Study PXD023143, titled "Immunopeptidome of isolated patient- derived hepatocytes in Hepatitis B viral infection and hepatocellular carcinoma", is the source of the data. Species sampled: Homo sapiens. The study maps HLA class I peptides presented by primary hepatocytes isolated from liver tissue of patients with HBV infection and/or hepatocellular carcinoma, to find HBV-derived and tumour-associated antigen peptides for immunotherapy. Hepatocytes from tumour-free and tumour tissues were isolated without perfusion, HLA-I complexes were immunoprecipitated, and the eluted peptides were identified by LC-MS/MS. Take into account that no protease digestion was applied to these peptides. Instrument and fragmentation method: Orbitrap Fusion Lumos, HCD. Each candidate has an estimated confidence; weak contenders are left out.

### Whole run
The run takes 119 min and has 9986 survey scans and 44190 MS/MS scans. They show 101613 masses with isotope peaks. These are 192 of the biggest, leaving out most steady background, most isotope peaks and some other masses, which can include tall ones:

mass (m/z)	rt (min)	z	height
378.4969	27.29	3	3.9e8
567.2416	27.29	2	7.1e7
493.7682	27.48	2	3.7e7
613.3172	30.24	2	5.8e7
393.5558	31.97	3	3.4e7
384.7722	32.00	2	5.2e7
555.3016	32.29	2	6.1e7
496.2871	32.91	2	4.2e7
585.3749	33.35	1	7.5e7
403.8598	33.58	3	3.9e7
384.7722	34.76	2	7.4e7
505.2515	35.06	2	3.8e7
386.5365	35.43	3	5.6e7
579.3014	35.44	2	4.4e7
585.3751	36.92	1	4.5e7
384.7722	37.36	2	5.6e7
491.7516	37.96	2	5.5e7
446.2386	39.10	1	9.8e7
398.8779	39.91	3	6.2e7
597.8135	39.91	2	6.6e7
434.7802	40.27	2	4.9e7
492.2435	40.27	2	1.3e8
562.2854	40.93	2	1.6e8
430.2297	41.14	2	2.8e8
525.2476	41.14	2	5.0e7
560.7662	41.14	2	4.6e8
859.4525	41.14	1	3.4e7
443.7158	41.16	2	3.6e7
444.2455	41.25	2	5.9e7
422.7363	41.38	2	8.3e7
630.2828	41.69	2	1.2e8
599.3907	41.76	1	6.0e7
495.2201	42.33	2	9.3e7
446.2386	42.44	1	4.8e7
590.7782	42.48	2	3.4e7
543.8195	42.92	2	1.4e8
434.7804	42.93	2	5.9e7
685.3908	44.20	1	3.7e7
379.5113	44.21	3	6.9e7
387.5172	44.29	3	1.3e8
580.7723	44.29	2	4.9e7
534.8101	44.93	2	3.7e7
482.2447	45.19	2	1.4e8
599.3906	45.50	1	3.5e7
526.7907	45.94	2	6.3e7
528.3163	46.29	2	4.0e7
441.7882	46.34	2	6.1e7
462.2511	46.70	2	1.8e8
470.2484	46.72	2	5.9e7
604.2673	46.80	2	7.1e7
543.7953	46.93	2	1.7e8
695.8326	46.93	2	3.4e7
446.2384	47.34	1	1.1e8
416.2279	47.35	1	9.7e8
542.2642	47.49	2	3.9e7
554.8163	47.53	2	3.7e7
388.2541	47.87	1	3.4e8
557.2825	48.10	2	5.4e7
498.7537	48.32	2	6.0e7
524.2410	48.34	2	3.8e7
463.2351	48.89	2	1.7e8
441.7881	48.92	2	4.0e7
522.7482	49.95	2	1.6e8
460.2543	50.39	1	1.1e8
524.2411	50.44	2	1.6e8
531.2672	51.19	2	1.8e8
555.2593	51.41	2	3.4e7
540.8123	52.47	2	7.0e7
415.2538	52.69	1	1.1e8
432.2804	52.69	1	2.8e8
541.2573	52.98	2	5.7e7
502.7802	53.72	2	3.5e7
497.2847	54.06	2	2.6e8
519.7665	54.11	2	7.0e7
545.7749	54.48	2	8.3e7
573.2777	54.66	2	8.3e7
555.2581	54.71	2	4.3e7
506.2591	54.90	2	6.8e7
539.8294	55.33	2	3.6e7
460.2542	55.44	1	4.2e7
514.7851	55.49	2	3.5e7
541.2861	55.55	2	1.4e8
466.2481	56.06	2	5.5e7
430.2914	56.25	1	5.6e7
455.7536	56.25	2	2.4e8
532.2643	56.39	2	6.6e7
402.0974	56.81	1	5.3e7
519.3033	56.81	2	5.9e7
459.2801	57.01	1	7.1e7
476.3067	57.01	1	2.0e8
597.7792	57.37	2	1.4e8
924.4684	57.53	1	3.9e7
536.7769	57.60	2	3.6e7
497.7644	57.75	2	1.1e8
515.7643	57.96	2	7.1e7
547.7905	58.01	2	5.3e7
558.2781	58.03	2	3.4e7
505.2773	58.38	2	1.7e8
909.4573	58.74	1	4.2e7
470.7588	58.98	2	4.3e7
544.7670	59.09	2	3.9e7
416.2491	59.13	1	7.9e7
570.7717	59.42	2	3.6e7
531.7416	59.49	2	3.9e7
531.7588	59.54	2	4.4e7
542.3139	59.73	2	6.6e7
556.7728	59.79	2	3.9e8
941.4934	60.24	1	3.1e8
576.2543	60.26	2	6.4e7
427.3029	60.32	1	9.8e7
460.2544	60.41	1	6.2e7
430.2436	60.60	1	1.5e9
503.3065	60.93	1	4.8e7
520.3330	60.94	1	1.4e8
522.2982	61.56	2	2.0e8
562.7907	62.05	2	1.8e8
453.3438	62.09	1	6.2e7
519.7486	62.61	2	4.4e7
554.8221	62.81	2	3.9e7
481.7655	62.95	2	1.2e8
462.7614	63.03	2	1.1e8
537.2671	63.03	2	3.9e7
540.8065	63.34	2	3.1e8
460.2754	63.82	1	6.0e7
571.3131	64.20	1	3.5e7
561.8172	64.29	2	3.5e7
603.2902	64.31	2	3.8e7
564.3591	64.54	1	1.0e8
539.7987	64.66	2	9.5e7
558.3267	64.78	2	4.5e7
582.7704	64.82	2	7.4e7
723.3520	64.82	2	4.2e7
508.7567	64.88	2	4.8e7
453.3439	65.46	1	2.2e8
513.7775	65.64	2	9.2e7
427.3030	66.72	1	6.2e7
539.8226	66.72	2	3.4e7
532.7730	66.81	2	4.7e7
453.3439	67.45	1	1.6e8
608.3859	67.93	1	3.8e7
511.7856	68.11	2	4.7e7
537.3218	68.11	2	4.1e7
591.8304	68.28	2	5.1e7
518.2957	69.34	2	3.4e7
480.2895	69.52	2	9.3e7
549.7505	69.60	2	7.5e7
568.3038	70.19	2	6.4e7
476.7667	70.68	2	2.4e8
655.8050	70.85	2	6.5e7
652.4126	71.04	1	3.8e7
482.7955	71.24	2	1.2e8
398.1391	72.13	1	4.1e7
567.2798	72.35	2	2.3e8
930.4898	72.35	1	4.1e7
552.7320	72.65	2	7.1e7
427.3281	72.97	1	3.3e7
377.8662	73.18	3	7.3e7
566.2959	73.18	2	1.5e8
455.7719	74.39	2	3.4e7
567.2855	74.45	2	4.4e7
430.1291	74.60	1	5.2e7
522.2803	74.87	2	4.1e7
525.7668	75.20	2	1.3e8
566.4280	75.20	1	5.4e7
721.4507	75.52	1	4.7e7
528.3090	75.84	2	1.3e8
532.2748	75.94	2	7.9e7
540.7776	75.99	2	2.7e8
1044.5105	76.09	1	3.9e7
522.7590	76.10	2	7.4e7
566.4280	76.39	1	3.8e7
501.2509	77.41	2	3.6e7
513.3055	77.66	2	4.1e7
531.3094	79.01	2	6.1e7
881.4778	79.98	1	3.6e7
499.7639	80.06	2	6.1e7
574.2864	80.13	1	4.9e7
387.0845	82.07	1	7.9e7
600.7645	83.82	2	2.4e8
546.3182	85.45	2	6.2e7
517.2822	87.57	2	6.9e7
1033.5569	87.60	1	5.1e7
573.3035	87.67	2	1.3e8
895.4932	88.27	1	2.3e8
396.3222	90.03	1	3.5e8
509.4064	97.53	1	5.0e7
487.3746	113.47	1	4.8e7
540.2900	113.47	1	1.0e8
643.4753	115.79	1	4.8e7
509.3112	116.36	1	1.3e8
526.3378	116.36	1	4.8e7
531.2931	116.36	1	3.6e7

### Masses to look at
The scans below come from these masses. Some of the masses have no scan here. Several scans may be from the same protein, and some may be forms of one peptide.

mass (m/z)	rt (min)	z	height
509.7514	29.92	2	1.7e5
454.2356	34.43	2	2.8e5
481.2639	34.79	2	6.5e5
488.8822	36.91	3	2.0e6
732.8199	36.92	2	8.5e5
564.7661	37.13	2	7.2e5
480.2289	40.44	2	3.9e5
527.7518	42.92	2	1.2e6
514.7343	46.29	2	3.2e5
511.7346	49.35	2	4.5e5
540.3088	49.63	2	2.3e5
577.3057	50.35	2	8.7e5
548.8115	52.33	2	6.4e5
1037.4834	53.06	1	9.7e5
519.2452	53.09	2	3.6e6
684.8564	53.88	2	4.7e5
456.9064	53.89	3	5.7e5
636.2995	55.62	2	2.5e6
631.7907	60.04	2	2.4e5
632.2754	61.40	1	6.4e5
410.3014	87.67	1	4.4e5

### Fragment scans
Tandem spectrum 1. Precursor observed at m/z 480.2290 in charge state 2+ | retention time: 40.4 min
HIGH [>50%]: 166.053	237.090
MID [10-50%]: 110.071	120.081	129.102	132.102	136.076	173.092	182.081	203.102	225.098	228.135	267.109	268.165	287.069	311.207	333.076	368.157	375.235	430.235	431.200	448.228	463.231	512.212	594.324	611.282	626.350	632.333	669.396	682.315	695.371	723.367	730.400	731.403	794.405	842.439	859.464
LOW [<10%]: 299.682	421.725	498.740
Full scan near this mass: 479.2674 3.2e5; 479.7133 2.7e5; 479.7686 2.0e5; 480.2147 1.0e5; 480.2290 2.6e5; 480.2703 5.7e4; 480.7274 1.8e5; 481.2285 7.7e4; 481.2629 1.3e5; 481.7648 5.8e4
Hits:
1) HETILEAM[Oxidation] (almost certain, 99%)
Peaks accounted for: 166.053 [y1]; 237.090 [y2]; 267.109 [b2]; 368.157 [b3]; 594.324 [b5]; 723.367 [b6]; 794.405 [b7]; 173.092 [y2-CH4SO]; 463.231 [b4-H2O]; 695.371 [a6]; 448.228 [precursor-CH4SO^2]; 110.071 [immonium H]

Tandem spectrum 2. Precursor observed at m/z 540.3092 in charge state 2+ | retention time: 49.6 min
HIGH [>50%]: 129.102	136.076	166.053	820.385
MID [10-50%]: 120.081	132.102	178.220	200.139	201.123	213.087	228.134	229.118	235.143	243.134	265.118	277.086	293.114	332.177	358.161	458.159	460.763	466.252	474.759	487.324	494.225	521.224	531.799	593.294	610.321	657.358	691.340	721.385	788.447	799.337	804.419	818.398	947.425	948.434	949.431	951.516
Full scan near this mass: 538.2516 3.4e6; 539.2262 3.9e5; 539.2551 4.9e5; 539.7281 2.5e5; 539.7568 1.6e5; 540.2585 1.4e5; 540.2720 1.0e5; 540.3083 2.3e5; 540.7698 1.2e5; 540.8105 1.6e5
Hits:
1) KYSDVKNLI (almost certain, 99%)
Peaks accounted for: 132.102 [y1]; 487.324 [y4]; 788.447 [y7]; 951.516 [y8]; 494.225 [b4]; 593.294 [b5]; 721.385 [b6]; 474.759 [b8^2]; 818.398 [b7-NH3]; 466.252 [b8-NH3^2]; 531.799 [precursor-NH3^2]; 136.076 [immonium Y]

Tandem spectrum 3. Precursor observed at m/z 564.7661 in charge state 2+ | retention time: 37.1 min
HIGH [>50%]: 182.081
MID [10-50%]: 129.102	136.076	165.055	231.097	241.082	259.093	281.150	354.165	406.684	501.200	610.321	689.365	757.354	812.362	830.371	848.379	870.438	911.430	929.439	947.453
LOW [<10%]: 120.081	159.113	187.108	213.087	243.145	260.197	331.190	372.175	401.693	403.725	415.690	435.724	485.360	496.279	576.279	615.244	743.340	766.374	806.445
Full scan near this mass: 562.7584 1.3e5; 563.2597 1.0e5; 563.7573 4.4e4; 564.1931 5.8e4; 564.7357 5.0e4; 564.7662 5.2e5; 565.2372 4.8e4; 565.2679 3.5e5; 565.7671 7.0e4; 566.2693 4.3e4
Hits:
1) EELM[Oxidation]NKSVY (almost certain, 99%)
Peaks accounted for: 182.081 [y1]; 281.150 [y2]; 496.279 [y4]; 610.321 [y5]; 757.354 [y6]; 870.438 [y7]; 435.724 [y7^2]; 259.093 [b2]; 372.175 [b3]; 848.379 [b7]; 947.453 [b8]; 806.445 [y7-CH4SO]; 403.725 [y7-CH4SO^2]; 241.082 [b2-H2O]; 354.165 [b3-H2O]; 501.200 [b4-H2O]; 615.244 [b5-H2O]; 743.340 [b6-H2O]; 830.371 [b7-H2O]; 415.690 [b7-H2O^2]; 929.439 [b8-H2O]; 231.097 [a2]; 159.113 [int SV-CO]; 187.108 [int SV]; 243.145 [int NK]; 136.076 [immonium Y]

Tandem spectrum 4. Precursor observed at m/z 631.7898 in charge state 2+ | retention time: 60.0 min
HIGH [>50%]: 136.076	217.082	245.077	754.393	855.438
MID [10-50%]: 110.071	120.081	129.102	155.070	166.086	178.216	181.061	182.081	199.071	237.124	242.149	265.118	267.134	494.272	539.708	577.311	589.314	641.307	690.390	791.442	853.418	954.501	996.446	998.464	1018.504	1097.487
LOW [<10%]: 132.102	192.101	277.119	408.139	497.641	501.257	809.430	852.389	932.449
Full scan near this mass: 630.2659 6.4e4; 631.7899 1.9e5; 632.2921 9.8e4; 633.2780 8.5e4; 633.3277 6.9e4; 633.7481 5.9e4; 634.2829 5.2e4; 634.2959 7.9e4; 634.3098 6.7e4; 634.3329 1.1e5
Hits:
1) DEYTLM[Oxidation]RATF (almost certain, 99%)
Peaks accounted for: 166.086 [y1]; 267.134 [y2]; 494.272 [y4]; 641.307 [y5]; 754.393 [y6]; 855.438 [y7]; 1018.504 [y8]; 245.077 [b2]; 408.139 [b3]; 996.446 [b8]; 1097.487 [b9]; 577.311 [y5-CH4SO]; 690.390 [y6-CH4SO]; 791.442 [y7-CH4SO]; 954.501 [y8-CH4SO]; 932.449 [b8-CH4SO]; 217.082 [a2]; 237.124 [int YT-CO]; 265.118 [int YT]; 120.081 [immonium F]; 136.076 [immonium Y]

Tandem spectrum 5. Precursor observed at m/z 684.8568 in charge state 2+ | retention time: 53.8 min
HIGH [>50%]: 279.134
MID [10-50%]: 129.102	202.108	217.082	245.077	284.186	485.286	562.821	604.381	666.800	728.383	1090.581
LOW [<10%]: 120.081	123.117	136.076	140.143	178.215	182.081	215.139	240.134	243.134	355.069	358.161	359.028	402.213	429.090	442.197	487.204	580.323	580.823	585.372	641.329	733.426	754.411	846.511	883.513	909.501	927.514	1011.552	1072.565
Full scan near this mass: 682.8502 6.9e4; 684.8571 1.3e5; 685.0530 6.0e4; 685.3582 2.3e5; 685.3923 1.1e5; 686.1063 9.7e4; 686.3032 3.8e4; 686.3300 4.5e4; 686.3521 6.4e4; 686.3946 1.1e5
Hits:
1) DEIEKIKAYPY (almost certain, 99%)
Peaks accounted for: 182.081 [y1]; 279.134 [y2]; 442.197 [y3]; 641.329 [y5]; 754.411 [y6]; 1011.552 [y8]; 562.821 [y9^2]; 245.077 [b2]; 358.161 [b3]; 487.204 [b4]; 728.383 [b6]; 927.514 [b8]; 1090.581 [b9]; 909.501 [b8-H2O]; 1072.565 [b9-H2O]; 217.082 [a2]; 215.139 [int EI-CO]; 243.134 [int EI]; 136.076 [immonium Y]

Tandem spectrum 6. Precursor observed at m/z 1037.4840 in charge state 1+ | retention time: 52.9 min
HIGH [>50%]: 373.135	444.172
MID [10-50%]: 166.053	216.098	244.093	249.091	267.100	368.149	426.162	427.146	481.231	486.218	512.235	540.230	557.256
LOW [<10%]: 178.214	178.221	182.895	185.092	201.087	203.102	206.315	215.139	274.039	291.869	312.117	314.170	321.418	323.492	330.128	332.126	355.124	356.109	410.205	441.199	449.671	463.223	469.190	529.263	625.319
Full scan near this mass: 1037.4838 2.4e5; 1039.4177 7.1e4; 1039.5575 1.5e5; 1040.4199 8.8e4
Hits:
1) NEEALLTTM[Oxidation] (almost certain, 99%)
Peaks accounted for: 166.053 [y1]; 267.100 [y2]; 368.149 [y3]; 481.231 [y4]; 244.093 [b2]; 373.135 [b3]; 444.172 [b4]; 557.256 [b5]; 203.102 [y2-CH4SO]; 249.091 [y2-H2O]; 463.223 [y4-H2O]; 426.162 [b4-H2O]; 427.146 [b4-NH3]; 540.230 [b5-NH3]; 216.098 [a2]; 529.263 [a5]; 201.087 [int EA]; 215.139 [int LT]; 312.117 [int EEA-H2O]; 314.170 [int EAL]; 330.128 [int EEA]

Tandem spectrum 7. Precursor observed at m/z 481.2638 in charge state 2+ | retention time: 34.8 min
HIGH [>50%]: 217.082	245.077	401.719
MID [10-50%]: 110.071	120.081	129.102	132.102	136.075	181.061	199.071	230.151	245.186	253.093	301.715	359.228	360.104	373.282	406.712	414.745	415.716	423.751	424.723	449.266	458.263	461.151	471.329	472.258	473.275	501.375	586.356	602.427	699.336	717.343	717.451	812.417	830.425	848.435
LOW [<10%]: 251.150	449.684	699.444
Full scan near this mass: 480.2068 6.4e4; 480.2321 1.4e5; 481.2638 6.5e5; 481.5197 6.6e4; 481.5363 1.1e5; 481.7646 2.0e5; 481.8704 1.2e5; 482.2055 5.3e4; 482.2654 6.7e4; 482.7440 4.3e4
Hits:
1) DEDTKKIL (almost certain, 99%)
Peaks accounted for: 132.102 [y1]; 245.186 [y2]; 373.282 [y3]; 501.375 [y4]; 602.427 [y5]; 301.715 [y5^2]; 717.451 [y6]; 359.228 [y6^2]; 423.751 [y7^2]; 245.077 [b2]; 360.104 [b3]; 461.151 [b4]; 717.343 [b6]; 830.425 [b7]; 415.716 [b7^2]; 699.444 [y6-H2O]; 414.745 [y7-H2O^2]; 699.336 [b6-H2O]; 812.417 [b7-H2O]; 406.712 [b7-H2O^2]; 217.082 [a2]; 472.258 [precursor-H2O^2]; 230.151 [int TK]; 471.329 [int TKKI]; 473.275 [int DTKK]

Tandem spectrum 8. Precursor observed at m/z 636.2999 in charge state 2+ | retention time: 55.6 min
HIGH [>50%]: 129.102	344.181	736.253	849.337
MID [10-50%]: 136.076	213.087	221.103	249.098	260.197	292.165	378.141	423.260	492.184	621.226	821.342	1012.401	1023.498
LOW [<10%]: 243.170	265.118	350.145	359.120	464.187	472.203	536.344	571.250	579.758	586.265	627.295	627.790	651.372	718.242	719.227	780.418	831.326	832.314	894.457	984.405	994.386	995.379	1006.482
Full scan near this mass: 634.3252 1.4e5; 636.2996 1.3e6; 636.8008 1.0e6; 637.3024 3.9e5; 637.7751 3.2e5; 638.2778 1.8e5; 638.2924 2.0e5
Hits:
1) [Gln->pyro-Glu]-QHENEDIYKL (almost certain, 99%)
Peaks accounted for: 260.197 [y2]; 423.260 [y3]; 536.344 [y4]; 651.372 [y5]; 780.418 [y6]; 894.457 [y7]; 1023.498 [y8]; 249.098 [b2]; 378.141 [b3]; 492.184 [b4]; 621.226 [b5]; 736.253 [b6]; 849.337 [b7]; 1012.401 [b8]; 243.170 [y2-NH3]; 1006.482 [y8-NH3]; 718.242 [b6-H2O]; 719.227 [b6-NH3]; 831.326 [b7-H2O]; 832.314 [b7-NH3]; 994.386 [b8-H2O]; 995.379 [b8-NH3]; 221.103 [a2]; 350.145 [a3]; 464.187 [a4]; 821.342 [a7]; 984.405 [a8]; 627.295 [precursor-H2O^2]; 627.790 [precursor-NH3^2]; 292.165 [int YK]; 359.120 [int NED]; 472.203 [int NEDI]; 136.076 [immonium Y]

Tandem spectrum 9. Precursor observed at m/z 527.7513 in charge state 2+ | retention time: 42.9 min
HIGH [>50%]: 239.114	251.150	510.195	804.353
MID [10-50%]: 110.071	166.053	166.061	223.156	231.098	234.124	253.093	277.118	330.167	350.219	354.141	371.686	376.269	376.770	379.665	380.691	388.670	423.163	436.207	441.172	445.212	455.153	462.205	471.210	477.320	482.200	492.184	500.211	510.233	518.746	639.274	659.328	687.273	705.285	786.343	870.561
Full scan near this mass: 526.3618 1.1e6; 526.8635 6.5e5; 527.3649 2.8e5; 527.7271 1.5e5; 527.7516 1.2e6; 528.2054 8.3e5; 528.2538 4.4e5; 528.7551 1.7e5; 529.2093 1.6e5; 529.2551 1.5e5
Hits:
1) LHVGDHTEF (almost certain, 99%)
Peaks accounted for: 705.285 [y6]; 804.353 [y7]; 471.210 [y8^2]; 251.150 [b2]; 350.219 [b3]; 659.328 [b6]; 330.167 [b6^2]; 380.691 [b7^2]; 445.212 [b8^2]; 277.118 [y2-H2O]; 687.273 [y6-H2O]; 786.343 [y7-H2O]; 462.205 [y8-H2O^2]; 371.686 [b7-H2O^2]; 436.207 [b8-H2O^2]; 223.156 [a2]; 518.746 [precursor-H2O^2]; 231.098 [int TE]; 239.114 [int HT]; 253.093 [int DH]; 354.141 [int DHT]; 110.071 [immonium H]

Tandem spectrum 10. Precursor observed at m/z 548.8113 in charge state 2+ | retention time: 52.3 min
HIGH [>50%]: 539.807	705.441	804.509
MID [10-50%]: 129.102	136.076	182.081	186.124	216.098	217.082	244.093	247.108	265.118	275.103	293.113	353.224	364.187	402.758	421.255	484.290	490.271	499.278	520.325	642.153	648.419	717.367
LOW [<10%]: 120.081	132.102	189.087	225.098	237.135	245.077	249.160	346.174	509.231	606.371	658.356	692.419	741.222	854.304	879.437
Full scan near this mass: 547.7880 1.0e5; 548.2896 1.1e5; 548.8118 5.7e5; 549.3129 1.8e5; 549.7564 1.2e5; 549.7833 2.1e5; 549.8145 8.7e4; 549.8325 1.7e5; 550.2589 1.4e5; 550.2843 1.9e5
Hits:
1) EYVGKVFRV (almost certain, 99%)
Peaks accounted for: 421.255 [y3]; 520.325 [y4]; 648.419 [y5]; 705.441 [y6]; 353.224 [y6^2]; 804.509 [y7]; 402.758 [y7^2]; 484.290 [y8^2]; 293.113 [b2]; 490.271 [b8^2]; 275.103 [b2-H2O]; 658.356 [b6-H2O]; 265.118 [a2]; 364.187 [a3]; 539.807 [precursor-H2O^2]; 186.124 [int GK]; 120.081 [immonium F]; 136.076 [immonium Y]

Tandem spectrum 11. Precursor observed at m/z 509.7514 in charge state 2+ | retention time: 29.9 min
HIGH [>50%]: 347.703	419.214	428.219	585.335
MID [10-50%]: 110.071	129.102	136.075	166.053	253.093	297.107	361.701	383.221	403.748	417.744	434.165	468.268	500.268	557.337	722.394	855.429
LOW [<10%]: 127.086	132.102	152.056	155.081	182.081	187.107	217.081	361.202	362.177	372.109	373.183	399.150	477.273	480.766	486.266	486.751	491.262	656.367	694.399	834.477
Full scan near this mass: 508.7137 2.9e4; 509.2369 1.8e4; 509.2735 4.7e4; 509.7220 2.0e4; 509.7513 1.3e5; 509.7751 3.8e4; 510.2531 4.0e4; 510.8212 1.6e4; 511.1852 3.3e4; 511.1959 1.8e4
Hits:
1) SERIVHDY (almost certain, 99%)
Peaks accounted for: 182.081 [y1]; 297.107 [y2]; 434.165 [y3]; 217.081 [b2]; 373.183 [b3]; 486.266 [b4]; 585.335 [b5]; 722.394 [b6]; 361.701 [b6^2]; 419.214 [b7^2]; 557.337 [a5]; 694.399 [a6]; 253.093 [int HD]; 110.071 [immonium H]; 136.075 [immonium Y]

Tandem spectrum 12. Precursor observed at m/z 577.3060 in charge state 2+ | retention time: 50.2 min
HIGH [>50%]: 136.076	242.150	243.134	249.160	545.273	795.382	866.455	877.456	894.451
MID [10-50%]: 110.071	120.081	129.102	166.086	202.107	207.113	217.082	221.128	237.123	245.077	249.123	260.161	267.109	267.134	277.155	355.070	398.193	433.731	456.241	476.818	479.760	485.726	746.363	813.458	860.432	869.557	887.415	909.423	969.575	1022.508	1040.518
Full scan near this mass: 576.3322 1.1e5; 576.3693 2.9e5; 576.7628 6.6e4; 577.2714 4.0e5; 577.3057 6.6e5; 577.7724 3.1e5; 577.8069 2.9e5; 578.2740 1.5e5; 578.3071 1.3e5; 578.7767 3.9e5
Hits:
1) LYNRTM[Oxidation]VQL (almost certain, 99%)
Peaks accounted for: 260.161 [y2]; 877.456 [y7]; 1040.518 [y8]; 277.155 [b2]; 795.382 [b6]; 398.193 [b6^2]; 894.451 [b7]; 1022.508 [b8]; 242.150 [y2-H2O]; 243.134 [y2-NH3]; 813.458 [y7-CH4SO]; 860.432 [y7-NH3]; 249.160 [a2]; 866.455 [a7]; 136.076 [immonium Y]

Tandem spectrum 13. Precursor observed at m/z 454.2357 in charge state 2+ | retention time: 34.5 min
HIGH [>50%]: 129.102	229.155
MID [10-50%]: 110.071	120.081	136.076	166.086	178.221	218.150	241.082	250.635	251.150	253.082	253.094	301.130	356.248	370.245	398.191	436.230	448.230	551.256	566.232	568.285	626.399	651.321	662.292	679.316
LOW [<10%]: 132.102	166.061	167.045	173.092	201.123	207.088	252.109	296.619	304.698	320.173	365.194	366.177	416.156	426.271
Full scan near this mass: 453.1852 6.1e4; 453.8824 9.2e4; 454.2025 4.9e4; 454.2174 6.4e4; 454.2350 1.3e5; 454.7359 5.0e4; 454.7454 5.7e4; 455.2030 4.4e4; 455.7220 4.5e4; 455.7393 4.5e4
Hits:
1) LHNADQPL (almost certain, 99%)
Peaks accounted for: 132.102 [y1]; 229.155 [y2]; 251.150 [b2]; 365.194 [b3]; 436.230 [b4]; 551.256 [b5]; 679.316 [b6]; 662.292 [b6-NH3]; 651.321 [a6]; 110.071 [immonium H]

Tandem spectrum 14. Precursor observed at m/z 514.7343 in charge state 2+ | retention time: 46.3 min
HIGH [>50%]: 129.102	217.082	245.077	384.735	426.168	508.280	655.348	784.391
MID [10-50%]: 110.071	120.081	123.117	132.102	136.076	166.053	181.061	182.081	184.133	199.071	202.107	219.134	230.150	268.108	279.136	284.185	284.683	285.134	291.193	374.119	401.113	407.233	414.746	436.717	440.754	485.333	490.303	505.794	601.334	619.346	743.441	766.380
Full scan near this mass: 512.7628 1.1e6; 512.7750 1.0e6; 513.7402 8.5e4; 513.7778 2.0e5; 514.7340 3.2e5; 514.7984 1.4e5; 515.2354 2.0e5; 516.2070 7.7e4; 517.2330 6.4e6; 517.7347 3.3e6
Hits:
1) DEEFTKIM[Oxidation] (almost certain, 99%)
Peaks accounted for: 166.053 [y1]; 279.136 [y2]; 407.233 [y3]; 508.280 [y4]; 655.348 [y5]; 784.391 [y6]; 245.077 [b2]; 374.119 [b3]; 766.380 [y6-H2O]; 217.082 [a2]; 230.150 [int TK]; 490.303 [int FTKI]; 120.081 [immonium F]

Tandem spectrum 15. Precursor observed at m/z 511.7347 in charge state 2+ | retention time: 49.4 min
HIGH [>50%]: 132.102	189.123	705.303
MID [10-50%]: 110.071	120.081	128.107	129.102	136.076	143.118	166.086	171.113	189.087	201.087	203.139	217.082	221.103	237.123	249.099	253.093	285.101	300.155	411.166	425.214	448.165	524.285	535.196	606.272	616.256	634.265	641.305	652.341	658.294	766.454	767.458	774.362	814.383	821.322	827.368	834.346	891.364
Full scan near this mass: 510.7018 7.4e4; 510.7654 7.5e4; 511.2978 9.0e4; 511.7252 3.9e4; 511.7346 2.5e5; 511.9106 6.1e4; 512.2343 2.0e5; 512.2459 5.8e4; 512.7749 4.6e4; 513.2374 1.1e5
Hits:
1) M[Oxidation]HYSVAEGL (almost certain, 99%)
Peaks accounted for: 132.102 [y1]; 189.123 [y2]; 285.101 [b2]; 448.165 [b3]; 535.196 [b4]; 634.265 [b5]; 705.303 [b6]; 834.346 [b7]; 891.364 [b8]; 171.113 [y2-H2O]; 300.155 [y3-H2O]; 221.103 [b2-CH4SO]; 616.256 [b5-H2O]; 641.305 [b6-CH4SO]; 827.368 [b8-CH4SO]; 606.272 [a5]; 201.087 [int AE]; 110.071 [immonium H]; 136.076 [immonium Y]

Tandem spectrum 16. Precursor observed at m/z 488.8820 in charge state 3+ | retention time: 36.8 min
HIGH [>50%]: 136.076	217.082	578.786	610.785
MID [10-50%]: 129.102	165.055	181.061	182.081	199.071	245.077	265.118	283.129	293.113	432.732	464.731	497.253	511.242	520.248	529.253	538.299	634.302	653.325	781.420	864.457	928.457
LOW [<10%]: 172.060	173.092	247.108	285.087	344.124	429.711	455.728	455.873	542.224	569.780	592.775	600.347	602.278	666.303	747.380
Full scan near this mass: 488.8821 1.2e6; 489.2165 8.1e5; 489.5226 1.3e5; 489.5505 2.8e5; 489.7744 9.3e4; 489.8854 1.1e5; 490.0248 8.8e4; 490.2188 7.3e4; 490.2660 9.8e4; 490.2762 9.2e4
Hits:
1) DEYEM[Oxidation]KDRVTY (almost certain, 99%)
Peaks accounted for: 182.081 [y1]; 283.129 [y2]; 538.299 [y4]; 653.325 [y5]; 781.420 [y6]; 928.457 [y7]; 464.731 [y7^2]; 529.253 [y8^2]; 610.785 [y9^2]; 245.077 [b2]; 542.224 [b8^2]; 265.118 [y2-H2O]; 864.457 [y7-CH4SO]; 432.732 [y7-CH4SO^2]; 455.728 [y7-H2O^2]; 497.253 [y8-CH4SO^2]; 520.248 [y8-H2O^2]; 578.786 [y9-CH4SO^2]; 666.303 [y10-H2O^2]; 217.082 [a2]; 293.113 [int EY]; 136.076 [immonium Y]

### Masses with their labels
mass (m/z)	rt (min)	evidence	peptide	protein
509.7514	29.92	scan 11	SERIVHDY	EP300
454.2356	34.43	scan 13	LHNADQPL	EIF3CL (or a close relative)
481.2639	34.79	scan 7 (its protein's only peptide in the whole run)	DEDTKKIL	UGP2 (rests on one peptide)
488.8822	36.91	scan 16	DEYEM[Oxidation]KDRVTY	DOCK8
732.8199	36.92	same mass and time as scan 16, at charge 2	DEYEM[Oxidation]KDRVTY	DOCK8
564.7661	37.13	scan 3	EELM[Oxidation]NKSVY	NCOA2
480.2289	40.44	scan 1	HETILEAM[Oxidation]	IRS2 (or a close relative)
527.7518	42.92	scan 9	LHVGDHTEF	NCOA2
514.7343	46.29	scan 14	DEEFTKIM[Oxidation]	EIF3CL (or a close relative)
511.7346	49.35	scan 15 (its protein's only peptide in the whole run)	M[Oxidation]HYSVAEGL	BCL6 (rests on one peptide)
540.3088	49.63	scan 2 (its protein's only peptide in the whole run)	KYSDVKNLI	ZFAT (rests on one peptide)
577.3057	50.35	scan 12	LYNRTM[Oxidation]VQL	EIF3CL (or a close relative)
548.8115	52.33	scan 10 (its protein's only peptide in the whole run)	EYVGKVFRV	CDH5 (rests on one peptide)
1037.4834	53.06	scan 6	NEEALLTTM[Oxidation]	LBR
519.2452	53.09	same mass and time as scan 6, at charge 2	NEEALLTTM[Oxidation]	LBR
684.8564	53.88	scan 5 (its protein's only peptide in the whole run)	DEIEKIKAYPY	MRPL1 (rests on one peptide)
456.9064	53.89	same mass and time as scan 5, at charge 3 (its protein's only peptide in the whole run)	DEIEKIKAYPY	MRPL1 (rests on one peptide)
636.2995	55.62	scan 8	[Gln->pyro-Glu]-QHENEDIYKL	KPNA3
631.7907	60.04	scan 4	DEYTLM[Oxidation]RATF	IRS2
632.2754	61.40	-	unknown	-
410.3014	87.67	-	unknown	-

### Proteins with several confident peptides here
- Scans 1 and 4: 2 peptides of Insulin receptor substrate 2 (IRS2, Q9Y4H2). These scans cover residues 284-291 and 596-605 of its 1338 residues. 1 of the peptides could also come from a close relative.
- Scans 3 and 9: 2 peptides of Nuclear receptor coactivator 2 (NCOA2, Q15596). These scans cover residues 152-160 and 163-171 of its 1464 residues.
- Scans 12, 13 and 14: 3 peptides of Eukaryotic translation initiation factor 3 subunit C-like protein (EIF3CL, B5ME19). These scans cover residues 432-439, 453-460 and 609-617 of its 914 residues. Each could also come from a close relative.